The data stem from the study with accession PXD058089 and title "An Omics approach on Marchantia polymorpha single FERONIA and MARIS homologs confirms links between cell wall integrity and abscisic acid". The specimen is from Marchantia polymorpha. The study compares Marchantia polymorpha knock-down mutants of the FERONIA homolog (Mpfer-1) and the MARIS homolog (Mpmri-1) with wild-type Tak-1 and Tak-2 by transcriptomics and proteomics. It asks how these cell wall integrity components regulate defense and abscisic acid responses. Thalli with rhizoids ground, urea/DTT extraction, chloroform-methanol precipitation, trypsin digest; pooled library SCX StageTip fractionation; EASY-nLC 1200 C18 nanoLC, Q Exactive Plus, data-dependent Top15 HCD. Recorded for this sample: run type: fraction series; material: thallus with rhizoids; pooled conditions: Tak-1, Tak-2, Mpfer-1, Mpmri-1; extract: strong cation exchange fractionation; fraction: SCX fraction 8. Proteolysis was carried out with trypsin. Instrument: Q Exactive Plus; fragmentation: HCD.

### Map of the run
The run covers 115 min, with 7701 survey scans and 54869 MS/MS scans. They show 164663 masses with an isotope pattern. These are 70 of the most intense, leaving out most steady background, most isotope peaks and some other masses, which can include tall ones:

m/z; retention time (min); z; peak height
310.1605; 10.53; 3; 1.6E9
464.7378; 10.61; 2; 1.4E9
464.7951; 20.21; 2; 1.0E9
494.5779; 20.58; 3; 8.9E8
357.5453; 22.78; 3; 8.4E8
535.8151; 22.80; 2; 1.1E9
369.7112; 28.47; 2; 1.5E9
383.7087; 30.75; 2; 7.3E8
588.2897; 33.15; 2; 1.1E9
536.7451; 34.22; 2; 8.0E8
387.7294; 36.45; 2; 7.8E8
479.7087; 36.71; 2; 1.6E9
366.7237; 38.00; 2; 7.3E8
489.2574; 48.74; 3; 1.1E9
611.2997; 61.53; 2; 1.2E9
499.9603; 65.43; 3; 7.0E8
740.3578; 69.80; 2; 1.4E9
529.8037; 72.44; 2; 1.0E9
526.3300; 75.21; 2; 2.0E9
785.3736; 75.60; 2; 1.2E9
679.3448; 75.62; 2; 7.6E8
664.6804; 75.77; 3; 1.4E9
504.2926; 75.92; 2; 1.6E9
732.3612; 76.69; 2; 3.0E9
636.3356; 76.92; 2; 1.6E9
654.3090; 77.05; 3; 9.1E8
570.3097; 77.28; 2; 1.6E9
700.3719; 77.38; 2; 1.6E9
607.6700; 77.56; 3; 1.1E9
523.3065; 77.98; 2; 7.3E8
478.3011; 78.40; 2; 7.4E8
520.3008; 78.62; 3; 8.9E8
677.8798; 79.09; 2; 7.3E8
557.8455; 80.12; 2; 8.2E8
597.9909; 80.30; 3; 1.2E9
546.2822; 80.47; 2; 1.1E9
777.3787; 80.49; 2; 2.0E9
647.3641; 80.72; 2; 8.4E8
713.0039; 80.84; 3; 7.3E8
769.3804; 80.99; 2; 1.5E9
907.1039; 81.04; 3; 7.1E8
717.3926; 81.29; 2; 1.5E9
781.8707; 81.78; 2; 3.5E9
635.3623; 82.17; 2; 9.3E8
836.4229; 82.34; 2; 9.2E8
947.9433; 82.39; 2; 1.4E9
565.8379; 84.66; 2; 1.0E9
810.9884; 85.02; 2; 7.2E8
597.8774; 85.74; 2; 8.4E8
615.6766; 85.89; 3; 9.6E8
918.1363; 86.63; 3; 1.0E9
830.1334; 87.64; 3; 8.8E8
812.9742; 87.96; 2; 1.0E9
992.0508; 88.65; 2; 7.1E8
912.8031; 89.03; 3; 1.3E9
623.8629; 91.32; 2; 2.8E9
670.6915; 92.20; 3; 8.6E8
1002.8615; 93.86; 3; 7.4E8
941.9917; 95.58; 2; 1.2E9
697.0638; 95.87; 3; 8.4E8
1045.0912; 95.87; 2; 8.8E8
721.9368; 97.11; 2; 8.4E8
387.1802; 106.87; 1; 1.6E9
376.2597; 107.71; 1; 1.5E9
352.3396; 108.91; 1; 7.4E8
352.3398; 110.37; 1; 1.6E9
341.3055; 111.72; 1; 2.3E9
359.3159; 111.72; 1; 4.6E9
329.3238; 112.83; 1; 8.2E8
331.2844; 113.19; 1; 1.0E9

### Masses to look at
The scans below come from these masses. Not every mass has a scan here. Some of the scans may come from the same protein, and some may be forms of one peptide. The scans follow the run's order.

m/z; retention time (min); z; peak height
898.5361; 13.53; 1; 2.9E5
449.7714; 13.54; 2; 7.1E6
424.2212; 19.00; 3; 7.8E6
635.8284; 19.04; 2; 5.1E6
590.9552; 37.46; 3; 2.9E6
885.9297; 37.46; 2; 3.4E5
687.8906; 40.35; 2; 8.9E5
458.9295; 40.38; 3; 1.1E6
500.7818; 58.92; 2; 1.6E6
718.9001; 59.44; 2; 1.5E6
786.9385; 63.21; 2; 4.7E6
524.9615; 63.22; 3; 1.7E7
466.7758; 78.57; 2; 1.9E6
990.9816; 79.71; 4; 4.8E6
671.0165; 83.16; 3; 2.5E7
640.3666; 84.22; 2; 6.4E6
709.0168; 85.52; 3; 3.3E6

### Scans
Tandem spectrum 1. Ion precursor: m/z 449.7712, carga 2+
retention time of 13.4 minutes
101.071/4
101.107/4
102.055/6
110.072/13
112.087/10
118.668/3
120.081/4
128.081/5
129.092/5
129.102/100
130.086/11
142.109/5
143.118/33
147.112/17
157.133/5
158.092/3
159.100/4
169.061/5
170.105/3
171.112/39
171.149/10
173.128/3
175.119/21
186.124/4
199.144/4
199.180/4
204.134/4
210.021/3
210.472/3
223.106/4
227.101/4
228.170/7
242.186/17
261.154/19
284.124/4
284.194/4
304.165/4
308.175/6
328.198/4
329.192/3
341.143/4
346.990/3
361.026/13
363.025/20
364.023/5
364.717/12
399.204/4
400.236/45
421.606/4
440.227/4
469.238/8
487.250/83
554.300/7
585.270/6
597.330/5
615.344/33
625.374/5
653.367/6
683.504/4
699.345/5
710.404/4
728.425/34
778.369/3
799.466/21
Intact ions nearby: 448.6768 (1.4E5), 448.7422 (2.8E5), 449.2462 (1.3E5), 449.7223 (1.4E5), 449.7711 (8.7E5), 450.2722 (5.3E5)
Possible sequences:
1) VALKPEGGK, almost certain, 99%
Annotation: 101.107 (imm. K); 102.055 (imm. E); 129.102 (y1-H2O); 130.086 (y1-NH3); 143.118 (a2); 147.112 (y1); 171.112 (b2); 186.124 (y2-H2O); 204.134 (y2); 227.101 (internal PE); 242.186 (internal LK); 261.154 (y3); 284.124 (internal PEG); 284.194 (b3); 308.175 (y6++); 341.143 (internal PEGG); 364.717 (y7++); 400.236 (y8++); 469.238 (y5-H2O); 487.250 (y5); 597.330 (y6-H2O); 615.344 (y6); 728.425 (y7); 799.466 (y8)

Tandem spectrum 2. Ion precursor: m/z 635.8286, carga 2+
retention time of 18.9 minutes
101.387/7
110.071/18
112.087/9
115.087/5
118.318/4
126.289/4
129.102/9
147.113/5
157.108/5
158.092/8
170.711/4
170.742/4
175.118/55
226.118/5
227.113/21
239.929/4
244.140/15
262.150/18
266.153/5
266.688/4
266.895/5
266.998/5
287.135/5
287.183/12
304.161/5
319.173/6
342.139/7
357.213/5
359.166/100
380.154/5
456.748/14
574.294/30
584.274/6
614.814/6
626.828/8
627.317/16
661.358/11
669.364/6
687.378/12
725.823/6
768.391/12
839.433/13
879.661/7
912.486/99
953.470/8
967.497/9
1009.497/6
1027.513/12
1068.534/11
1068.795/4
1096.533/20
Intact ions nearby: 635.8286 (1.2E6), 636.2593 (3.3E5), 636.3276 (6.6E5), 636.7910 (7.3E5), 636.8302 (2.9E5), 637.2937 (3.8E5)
Possible sequences:
1) SRDPQIAAQER, almost certain, 99%
Annotation: 112.087 (imm. R-NH3); 157.108 (y1-H2O); 158.092 (y1-NH3); 175.118 (y1); 226.118 (internal PQ); 227.113 (b2-NH3); 244.140 (b2); 287.135 (y2-NH3); 304.161 (y2); 342.139 (b3-NH3); 359.166 (b3); 456.748 (y8++); 574.294 (y5); 584.274 (b5); 627.317 (prec-NH3++); 669.364 (y6-H2O); 687.378 (y6); 768.391 (b7); 839.433 (b8); 912.486 (y8); 967.497 (b9); 1009.497 (y9-H2O); 1027.513 (y9); 1068.534 (a10); 1096.533 (b10)

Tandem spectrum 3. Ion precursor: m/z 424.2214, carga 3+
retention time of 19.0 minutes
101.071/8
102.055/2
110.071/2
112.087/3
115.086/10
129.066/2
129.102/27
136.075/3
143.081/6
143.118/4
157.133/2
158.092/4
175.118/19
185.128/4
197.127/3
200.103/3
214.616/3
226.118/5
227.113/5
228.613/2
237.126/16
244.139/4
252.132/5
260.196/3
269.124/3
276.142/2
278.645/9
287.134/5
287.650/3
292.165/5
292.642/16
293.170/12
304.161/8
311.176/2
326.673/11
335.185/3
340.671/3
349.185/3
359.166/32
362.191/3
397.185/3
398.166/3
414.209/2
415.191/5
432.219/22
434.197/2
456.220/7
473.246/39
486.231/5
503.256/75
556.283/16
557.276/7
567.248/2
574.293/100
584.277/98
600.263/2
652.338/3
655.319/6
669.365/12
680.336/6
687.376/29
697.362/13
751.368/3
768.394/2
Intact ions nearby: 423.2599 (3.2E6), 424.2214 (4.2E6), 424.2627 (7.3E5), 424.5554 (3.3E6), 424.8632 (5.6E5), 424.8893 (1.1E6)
Same neutral mass as scan 2, in a different charge state and at about the same time. Shared peaks include that scan's b2, b3, b5, b7, y1, y2, y5 and y6.
Possible sequences:
1) SRDPQIAAQER, almost certain, 99%
Annotation: 101.071 (imm. Q); 102.055 (imm. E); 112.087 (imm. R-NH3); 115.086 (internal AA-CO); 143.081 (internal AA); 157.133 (internal IA-CO); 158.092 (y1-NH3); 175.118 (y1); 185.128 (internal IA); 200.103 (internal AQ); 226.118 (internal PQ); 227.113 (b2-NH3); 228.613 (b4++); 244.139 (b2); 252.132 (y4++); 278.645 (y5-H2O++); 287.134 (y2-NH3); 287.650 (y5++); 292.642 (b5++); 304.161 (y2); 335.185 (y6-H2O++); 340.671 (b6-NH3++); 349.185 (b6++); 359.166 (b3); 414.209 (y3-H2O); 415.191 (y3-NH3); 432.219 (y3); 456.220 (b4); 486.231 (y4-NH3); 503.256 (y4); 556.283 (y5-H2O); 567.248 (b5-NH3); 574.293 (y5); 584.277 (b5); 669.365 (y6-H2O); 680.336 (b6-NH3); 687.376 (y6); 697.362 (b6); 751.368 (b7-NH3); 768.394 (b7)

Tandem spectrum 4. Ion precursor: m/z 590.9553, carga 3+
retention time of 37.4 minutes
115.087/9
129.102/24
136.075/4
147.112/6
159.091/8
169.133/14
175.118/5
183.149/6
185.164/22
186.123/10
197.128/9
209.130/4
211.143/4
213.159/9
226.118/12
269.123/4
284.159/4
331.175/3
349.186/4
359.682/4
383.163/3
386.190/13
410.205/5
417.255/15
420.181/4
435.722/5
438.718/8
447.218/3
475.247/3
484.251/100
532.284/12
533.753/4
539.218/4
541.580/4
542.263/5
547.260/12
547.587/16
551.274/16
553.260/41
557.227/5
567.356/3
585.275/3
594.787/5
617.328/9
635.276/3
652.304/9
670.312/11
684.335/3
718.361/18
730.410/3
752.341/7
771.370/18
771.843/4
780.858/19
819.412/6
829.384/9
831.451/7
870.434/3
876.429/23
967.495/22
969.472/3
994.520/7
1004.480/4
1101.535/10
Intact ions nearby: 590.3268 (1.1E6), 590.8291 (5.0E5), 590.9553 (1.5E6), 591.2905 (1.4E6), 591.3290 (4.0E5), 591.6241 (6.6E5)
Possible sequences:
1) LPGNNSSPQGTWDNRK, almost certain, 99%
Annotation: 129.102 (y1-H2O); 147.112 (y1); 159.091 (imm. W); 183.149 (a2); 209.130 (y3++); 211.143 (b2); 269.123 (internal PGN); 359.682 (y5++); 383.163 (internal PGNN); 410.205 (y6++); 417.255 (y3); 438.718 (y7++); 532.284 (y4); 542.263 (y9-H2O++); 551.274 (y9++); 553.260 (y15+++); 557.227 (internal PGNNSS); 585.275 (prec-NH3+++); 594.787 (y10++); 652.304 (b7-H2O); 670.312 (b7); 718.361 (y5); 752.341 (y13++); 771.843 (y14-H2O++); 780.858 (y14++); 819.412 (y6); 829.384 (y15++); 876.429 (y7); 1004.480 (y8); 1101.535 (y9)

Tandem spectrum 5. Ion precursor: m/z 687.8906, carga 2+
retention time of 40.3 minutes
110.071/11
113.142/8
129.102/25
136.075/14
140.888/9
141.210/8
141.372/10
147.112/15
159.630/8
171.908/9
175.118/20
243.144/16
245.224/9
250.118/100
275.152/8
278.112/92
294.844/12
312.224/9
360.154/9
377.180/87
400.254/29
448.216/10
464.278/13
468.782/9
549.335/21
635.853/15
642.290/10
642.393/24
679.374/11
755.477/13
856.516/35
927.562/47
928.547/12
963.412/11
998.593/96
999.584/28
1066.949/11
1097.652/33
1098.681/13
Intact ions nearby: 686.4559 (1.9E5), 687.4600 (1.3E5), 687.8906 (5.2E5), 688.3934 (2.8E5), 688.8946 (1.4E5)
Possible sequences:
1) NYVAATINKPGVK, almost certain, 99%
Annotation: 129.102 (y1-H2O); 136.075 (imm. Y); 147.112 (y1); 243.144 (internal NK); 250.118 (a2); 278.112 (b2); 360.154 (b3-NH3); 377.180 (b3); 400.254 (y4); 448.216 (b4); 464.278 (y9++); 549.335 (y11++); 642.393 (y6); 679.374 (prec-NH3++); 755.477 (y7); 856.516 (y8); 927.562 (y9); 998.593 (y10); 1097.652 (y11)

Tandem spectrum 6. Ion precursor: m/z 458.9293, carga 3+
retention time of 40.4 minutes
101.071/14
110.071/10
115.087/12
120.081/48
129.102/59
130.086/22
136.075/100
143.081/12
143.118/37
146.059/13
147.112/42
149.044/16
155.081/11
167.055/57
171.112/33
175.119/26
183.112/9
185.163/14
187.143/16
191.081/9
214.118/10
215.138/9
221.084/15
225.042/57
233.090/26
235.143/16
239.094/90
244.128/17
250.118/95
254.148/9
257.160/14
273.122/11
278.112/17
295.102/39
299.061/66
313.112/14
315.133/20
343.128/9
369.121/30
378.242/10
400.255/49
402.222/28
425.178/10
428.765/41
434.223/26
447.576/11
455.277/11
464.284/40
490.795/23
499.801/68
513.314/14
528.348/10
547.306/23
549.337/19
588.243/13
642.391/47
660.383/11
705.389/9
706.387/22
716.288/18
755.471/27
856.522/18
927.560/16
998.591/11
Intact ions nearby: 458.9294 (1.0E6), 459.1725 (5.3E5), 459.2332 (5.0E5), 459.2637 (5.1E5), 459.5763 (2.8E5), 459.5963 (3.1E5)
The same neutral mass as scan 5, at another charge and at about the same time. The peaks in common include that scan's y4, y6, y7, y8, y9, y9++, y10 and y11++.
Possible sequences:
1) NYVAATINKPGVK, almost certain, 99%
Annotation: 129.102 (y1-H2O); 130.086 (y1-NH3); 136.075 (imm. Y); 147.112 (y1); 244.128 (internal AAT); 250.118 (a2); 254.148 (internal PGV); 278.112 (b2); 378.242 (y7++); 400.255 (y4); 428.765 (y8++); 455.277 (y9-H2O++); 464.284 (y9++); 490.795 (y10-H2O++); 499.801 (y10++); 528.348 (y5); 549.337 (y11++); 642.391 (y6); 755.471 (y7); 856.522 (y8); 927.560 (y9); 998.591 (y10)
Probable co-eluting peptide: GHETYQIIGTEK, charge 3, m/z 459.23; its peaks: 425.178 (b4); 434.223 (y4); 547.306 (y5); 588.243 (b5)

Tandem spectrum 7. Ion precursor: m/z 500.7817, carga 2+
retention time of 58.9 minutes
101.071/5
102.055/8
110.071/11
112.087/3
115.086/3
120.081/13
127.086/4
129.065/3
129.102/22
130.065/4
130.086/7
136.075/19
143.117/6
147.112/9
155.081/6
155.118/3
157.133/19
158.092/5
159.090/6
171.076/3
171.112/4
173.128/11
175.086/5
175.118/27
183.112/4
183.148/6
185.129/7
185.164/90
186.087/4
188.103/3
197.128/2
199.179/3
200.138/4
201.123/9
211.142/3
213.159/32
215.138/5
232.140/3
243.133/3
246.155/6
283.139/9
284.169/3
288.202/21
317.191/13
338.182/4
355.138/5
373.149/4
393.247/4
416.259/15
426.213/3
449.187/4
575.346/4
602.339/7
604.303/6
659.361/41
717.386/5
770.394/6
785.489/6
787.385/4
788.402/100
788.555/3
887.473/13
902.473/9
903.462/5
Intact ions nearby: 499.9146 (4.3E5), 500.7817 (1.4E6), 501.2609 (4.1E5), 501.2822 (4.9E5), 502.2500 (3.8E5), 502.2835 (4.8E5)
Possible sequences:
1) LVEGWVAAR, almost certain, 99%
Annotation: 102.055 (imm. E); 112.087 (imm. R-NH3); 143.117 (internal VA-CO); 158.092 (y1-NH3); 159.090 (imm. W); 171.112 (internal VA); 175.118 (y1); 185.164 (a2); 213.159 (b2); 246.155 (y2); 317.191 (y3); 355.138 (internal EGW-H2O); 373.149 (internal EGW); 416.259 (y4); 602.339 (y5); 659.361 (y6); 770.394 (y7-H2O); 788.402 (y7); 887.473 (y8)

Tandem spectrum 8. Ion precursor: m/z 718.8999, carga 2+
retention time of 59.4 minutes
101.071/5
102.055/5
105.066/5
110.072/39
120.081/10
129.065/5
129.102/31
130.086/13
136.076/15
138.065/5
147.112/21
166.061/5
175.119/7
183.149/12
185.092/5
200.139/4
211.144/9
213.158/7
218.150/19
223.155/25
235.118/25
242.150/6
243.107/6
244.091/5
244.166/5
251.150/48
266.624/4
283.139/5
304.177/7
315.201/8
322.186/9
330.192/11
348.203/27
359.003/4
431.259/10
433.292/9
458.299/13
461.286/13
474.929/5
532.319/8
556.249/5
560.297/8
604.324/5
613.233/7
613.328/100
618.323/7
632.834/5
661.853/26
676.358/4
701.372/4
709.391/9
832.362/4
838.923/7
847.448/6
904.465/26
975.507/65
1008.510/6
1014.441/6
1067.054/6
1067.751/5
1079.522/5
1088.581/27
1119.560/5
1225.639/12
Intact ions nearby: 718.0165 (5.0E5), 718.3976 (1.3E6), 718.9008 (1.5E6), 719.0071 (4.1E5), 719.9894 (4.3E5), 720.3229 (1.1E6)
Possible sequences: unidentified

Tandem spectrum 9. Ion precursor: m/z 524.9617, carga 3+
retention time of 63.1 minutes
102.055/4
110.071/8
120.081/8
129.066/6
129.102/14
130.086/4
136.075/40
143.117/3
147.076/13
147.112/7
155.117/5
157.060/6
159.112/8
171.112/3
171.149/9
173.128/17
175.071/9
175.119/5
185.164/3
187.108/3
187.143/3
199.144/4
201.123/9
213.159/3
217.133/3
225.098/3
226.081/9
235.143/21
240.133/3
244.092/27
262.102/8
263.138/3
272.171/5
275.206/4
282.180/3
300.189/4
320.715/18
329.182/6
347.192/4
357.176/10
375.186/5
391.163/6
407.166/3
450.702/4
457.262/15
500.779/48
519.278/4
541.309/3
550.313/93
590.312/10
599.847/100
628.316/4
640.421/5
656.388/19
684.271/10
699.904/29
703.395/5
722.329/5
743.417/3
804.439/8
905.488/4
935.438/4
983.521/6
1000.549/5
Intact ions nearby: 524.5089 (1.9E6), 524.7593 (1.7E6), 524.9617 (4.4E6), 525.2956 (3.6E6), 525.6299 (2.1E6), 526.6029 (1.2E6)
Possible sequences:
1) SSSIVVSGTDLVRPR, almost certain, 99%
Annotation: 147.076 (a2); 157.060 (b2-H2O); 159.112 (internal VS-CO); 171.149 (internal VV-CO); 173.128 (internal SI-CO); 175.071 (b2); 175.119 (y1); 185.164 (internal IV-CO); 187.108 (internal VS); 199.144 (internal VV); 201.123 (internal SI); 213.159 (internal IV); 244.092 (b3-H2O); 262.102 (b3); 272.171 (y2); 282.180 (internal SIV-H2O); 300.189 (internal SIV); 320.715 (y5++); 347.192 (a4); 357.176 (b4-H2O); 375.186 (b4); 457.262 (y8++); 500.779 (y9++); 541.309 (y10-H2O++); 550.313 (y10++); 599.847 (y11++); 640.421 (y5); 656.388 (y12++); 699.904 (y13++); 743.417 (y14++); 983.521 (y9-NH3); 1000.549 (y9)

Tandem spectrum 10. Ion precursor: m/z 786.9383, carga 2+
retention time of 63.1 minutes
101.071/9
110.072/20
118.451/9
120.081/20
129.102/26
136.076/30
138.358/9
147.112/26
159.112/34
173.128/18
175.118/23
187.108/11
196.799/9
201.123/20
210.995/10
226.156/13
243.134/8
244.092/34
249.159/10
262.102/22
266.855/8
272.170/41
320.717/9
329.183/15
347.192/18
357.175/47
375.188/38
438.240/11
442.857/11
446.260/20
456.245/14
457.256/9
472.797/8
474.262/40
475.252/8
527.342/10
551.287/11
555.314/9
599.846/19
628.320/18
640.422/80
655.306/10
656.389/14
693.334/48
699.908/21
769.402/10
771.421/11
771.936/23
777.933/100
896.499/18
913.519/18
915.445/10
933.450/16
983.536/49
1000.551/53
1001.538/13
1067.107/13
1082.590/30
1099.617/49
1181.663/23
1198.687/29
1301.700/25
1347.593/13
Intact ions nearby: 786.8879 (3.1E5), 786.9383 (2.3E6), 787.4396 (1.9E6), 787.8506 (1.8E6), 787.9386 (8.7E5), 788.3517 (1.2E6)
The same neutral mass as scan 9, at another charge and at about the same time. Shared peaks include scan 9's b4, y1, y2, y5, y9, y11++, y12++ and y13++.
Possible sequences:
1) SSSIVVSGTDLVRPR, almost certain, 99%
Annotation: 159.112 (internal VS-CO); 173.128 (internal SI-CO); 175.118 (y1); 187.108 (internal VS); 201.123 (internal SI); 244.092 (b3-H2O); 262.102 (b3); 272.170 (y2); 347.192 (a4); 357.175 (b4-H2O); 375.188 (b4); 456.245 (b5-H2O); 527.342 (y4); 555.314 (b6-H2O); 599.846 (y11++); 640.422 (y5); 656.389 (y12++); 699.908 (y13++); 777.933 (prec-H2O++); 896.499 (y8-NH3); 913.519 (y8); 915.445 (b10-H2O); 933.450 (b10); 1000.551 (y9); 1082.590 (y10-NH3); 1099.617 (y10); 1181.663 (y11-NH3); 1198.687 (y11); 1301.700 (b13)

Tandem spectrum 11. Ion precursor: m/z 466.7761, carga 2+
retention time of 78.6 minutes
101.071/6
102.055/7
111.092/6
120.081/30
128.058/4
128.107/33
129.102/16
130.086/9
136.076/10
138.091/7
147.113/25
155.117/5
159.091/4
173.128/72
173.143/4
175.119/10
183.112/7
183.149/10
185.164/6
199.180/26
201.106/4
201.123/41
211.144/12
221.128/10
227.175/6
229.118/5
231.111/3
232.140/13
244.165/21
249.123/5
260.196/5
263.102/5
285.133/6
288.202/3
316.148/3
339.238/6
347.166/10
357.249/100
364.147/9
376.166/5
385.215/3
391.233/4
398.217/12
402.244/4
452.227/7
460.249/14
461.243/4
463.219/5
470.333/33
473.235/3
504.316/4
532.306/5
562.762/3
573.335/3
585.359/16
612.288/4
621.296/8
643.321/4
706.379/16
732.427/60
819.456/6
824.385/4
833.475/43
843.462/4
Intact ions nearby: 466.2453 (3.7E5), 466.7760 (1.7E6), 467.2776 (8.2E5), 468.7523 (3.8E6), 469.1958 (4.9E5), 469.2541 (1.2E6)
Possible sequences:
1) VTFDIPLK, almost certain, 99%
Annotation: 120.081 (imm. F); 129.102 (y1-H2O); 130.086 (y1-NH3); 147.113 (y1); 173.128 (a2); 183.112 (b2-H2O); 183.149 (internal IP-CO); 201.123 (b2); 211.144 (internal IP); 221.128 (internal TF-CO); 229.118 (internal DI); 231.111 (internal TF-H2O); 249.123 (internal TF); 260.196 (y2); 263.102 (internal FD); 339.238 (y3-H2O); 357.249 (y3); 364.147 (internal TFD); 463.219 (b4); 470.333 (y4); 585.359 (y5); 732.427 (y6); 833.475 (y7)

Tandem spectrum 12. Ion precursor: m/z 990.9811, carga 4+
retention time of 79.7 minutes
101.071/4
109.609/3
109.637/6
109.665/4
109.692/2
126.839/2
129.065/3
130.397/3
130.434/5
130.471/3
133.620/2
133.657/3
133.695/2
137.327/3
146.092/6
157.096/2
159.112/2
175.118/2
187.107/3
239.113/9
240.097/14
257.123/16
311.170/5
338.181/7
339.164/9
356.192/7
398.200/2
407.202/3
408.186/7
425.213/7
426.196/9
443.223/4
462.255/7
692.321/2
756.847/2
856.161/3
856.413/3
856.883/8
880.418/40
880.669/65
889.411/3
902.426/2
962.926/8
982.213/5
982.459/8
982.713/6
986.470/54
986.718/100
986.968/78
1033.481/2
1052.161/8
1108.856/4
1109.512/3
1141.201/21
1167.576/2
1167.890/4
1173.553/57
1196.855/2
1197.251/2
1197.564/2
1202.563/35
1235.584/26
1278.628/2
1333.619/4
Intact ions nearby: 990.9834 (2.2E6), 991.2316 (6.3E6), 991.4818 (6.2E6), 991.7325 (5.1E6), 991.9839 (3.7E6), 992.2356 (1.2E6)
Possible sequences:
1) QQVSPPGLGQFRPPPSTYVPDAEESEEDRISYQTR, highly likely, 90%
Annotation: 101.071 (a1); 159.112 (internal VS-CO); 175.118 (y1); 187.107 (internal VS); 239.113 (b2-H2O); 240.097 (b2-NH3); 257.123 (b2); 338.181 (b3-H2O); 339.164 (b3-NH3); 356.192 (b3); 425.213 (b4-H2O); 426.196 (b4-NH3); 443.223 (b4); 462.255 (y7++); 692.321 (y11++); 756.847 (y12++); 856.883 (y14++); 889.411 (y23+++); 962.926 (y16++); 986.470 (prec-H2O++++); 986.718 (prec-NH3++++); 986.968 (prec-NH3++++ iso1); 1052.161 (y27+++); 1108.856 (y29+++); 1141.201 (y30+++); 1167.576 (y9); 1173.553 (y31+++); 1202.563 (y32+++); 1235.584 (y33+++); 1333.619 (y23++)

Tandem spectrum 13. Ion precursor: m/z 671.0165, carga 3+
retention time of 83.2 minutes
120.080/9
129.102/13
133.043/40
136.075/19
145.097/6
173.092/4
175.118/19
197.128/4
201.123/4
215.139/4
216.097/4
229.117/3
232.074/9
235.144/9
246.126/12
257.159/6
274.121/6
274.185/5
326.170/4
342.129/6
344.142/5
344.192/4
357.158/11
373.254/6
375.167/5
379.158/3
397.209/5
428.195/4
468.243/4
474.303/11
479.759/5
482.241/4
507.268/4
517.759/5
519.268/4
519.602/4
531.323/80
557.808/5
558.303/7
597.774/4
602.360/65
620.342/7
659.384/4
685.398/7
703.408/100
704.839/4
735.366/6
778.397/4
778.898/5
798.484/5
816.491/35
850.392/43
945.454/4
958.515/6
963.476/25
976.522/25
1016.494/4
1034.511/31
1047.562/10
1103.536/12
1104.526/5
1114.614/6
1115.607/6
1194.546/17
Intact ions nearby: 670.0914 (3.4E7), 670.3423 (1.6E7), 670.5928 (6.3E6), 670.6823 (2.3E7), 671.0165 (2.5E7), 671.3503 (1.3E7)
Possible sequences: unassigned

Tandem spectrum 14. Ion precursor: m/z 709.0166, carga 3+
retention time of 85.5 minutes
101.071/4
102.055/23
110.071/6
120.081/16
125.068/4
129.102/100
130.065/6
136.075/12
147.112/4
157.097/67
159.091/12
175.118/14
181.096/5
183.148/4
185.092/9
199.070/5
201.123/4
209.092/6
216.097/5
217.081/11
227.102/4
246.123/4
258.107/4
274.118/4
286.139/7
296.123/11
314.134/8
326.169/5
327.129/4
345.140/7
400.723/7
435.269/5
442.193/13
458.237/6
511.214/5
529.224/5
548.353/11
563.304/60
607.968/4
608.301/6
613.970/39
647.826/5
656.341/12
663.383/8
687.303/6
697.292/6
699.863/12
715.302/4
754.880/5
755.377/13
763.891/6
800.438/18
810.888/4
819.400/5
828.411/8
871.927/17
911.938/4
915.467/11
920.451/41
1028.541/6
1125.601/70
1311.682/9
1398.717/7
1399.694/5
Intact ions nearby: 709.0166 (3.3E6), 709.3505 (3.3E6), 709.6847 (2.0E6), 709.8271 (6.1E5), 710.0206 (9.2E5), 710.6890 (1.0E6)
Possible sequences:
1) GVEPSEQSWPLDHDLFLR, almost certain, 99%
Annotation: 101.071 (imm. Q); 102.055 (imm. E); 110.071 (imm. H); 120.081 (imm. F); 129.102 (a2); 157.097 (b2); 159.091 (imm. W); 175.118 (y1); 185.092 (internal PS); 199.070 (internal SE-H2O); 209.092 (internal EP-H2O); 216.097 (internal QS); 217.081 (internal SE); 227.102 (internal EP); 246.123 (internal SW-CO); 258.107 (internal EQ); 274.118 (internal SW); 286.139 (b3); 296.123 (internal EPS-H2O); 314.134 (internal EPS); 326.169 (internal VEP); 327.129 (internal SEQ-H2O); 345.140 (internal SEQ); 400.723 (y6++); 435.269 (y3); 442.193 (internal PSEQ); 458.237 (y7++); 529.224 (internal PSEQS); 548.353 (y4); 563.304 (y9++); 613.970 (y15+++); 647.826 (y10-NH3++); 656.341 (y10++); 663.383 (y5); 699.863 (y11++); 715.302 (internal PSEQSW); 754.880 (y12-H2O++); 755.377 (y12-NH3++); 763.891 (y12++); 800.438 (y6); 819.400 (y13-H2O++); 828.411 (y13++); 871.927 (y14++); 911.938 (y15-NH3++); 915.467 (y7); 920.451 (y15++); 1028.541 (y8); 1125.601 (y9); 1311.682 (y10); 1398.717 (y11)

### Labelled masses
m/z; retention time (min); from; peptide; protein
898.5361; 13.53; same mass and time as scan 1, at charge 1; VALKPEGGK; Fumarylacetoacetase (A0AAF6AXJ0)
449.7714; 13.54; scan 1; VALKPEGGK; Fumarylacetoacetase (A0AAF6AXJ0)
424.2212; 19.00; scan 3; SRDPQIAAQER; Uncharacterized protein (A0AAF6AZZ6)
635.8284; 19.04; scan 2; SRDPQIAAQER; Uncharacterized protein (A0AAF6AZZ6)
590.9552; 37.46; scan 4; LPGNNSSPQGTWDNRK; Uncharacterized protein (A0A2R6VX91)
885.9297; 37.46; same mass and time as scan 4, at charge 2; LPGNNSSPQGTWDNRK; Uncharacterized protein (A0A2R6VX91)
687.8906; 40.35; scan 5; NYVAATINKPGVK; Uncharacterized protein (A0AAF6AZZ6)
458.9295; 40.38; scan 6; NYVAATINKPGVK; Uncharacterized protein (A0AAF6AZZ6)
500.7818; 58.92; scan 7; LVEGWVAAR; Beta-mannosidase (A0AAF6BNG4)
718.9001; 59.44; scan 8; unknown; -
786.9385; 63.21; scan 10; SSSIVVSGTDLVRPR; Fumarylacetoacetase (A0AAF6AXJ0)
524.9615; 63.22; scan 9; SSSIVVSGTDLVRPR; Fumarylacetoacetase (A0AAF6AXJ0)
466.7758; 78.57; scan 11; VTFDIPLK; Fumarylacetoacetase (A0AAF6AXJ0)
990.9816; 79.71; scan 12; QQVSPPGLGQFRPPPSTYVPDAEESEEDRISYQTR; Uncharacterized protein (A0A2R6VX91)
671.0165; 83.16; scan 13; unknown; -
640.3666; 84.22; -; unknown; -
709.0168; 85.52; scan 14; GVEPSEQSWPLDHDLFLR; Beta-mannosidase (A0AAF6BNG4)

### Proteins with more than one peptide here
- Scans 1, 9, 10 and 11: 3 peptides of Fumarylacetoacetase (Mp_3g04940, A0AAF6AXJ0). These scans cover residues 169-183 and 299-315 of its 423 residues.
- Scans 2, 3, 5 and 6: 2 peptides of Uncharacterized protein (Mp_3g12180, A0AAF6AZZ6). These scans cover residues 83-93 and 102-114 of its 277 residues.
- Scans 4 and 12: 2 peptides of Uncharacterized protein (MARPO_4350s0001, A0A2R6VX91). These scans cover residues 63-113 of its 246 residues.
- Scans 7 and 14: 2 peptides of Beta-mannosidase (Mp_6g04460, A0AAF6BNG4). These scans cover residues 5-13 and 436-453 of its 934 residues.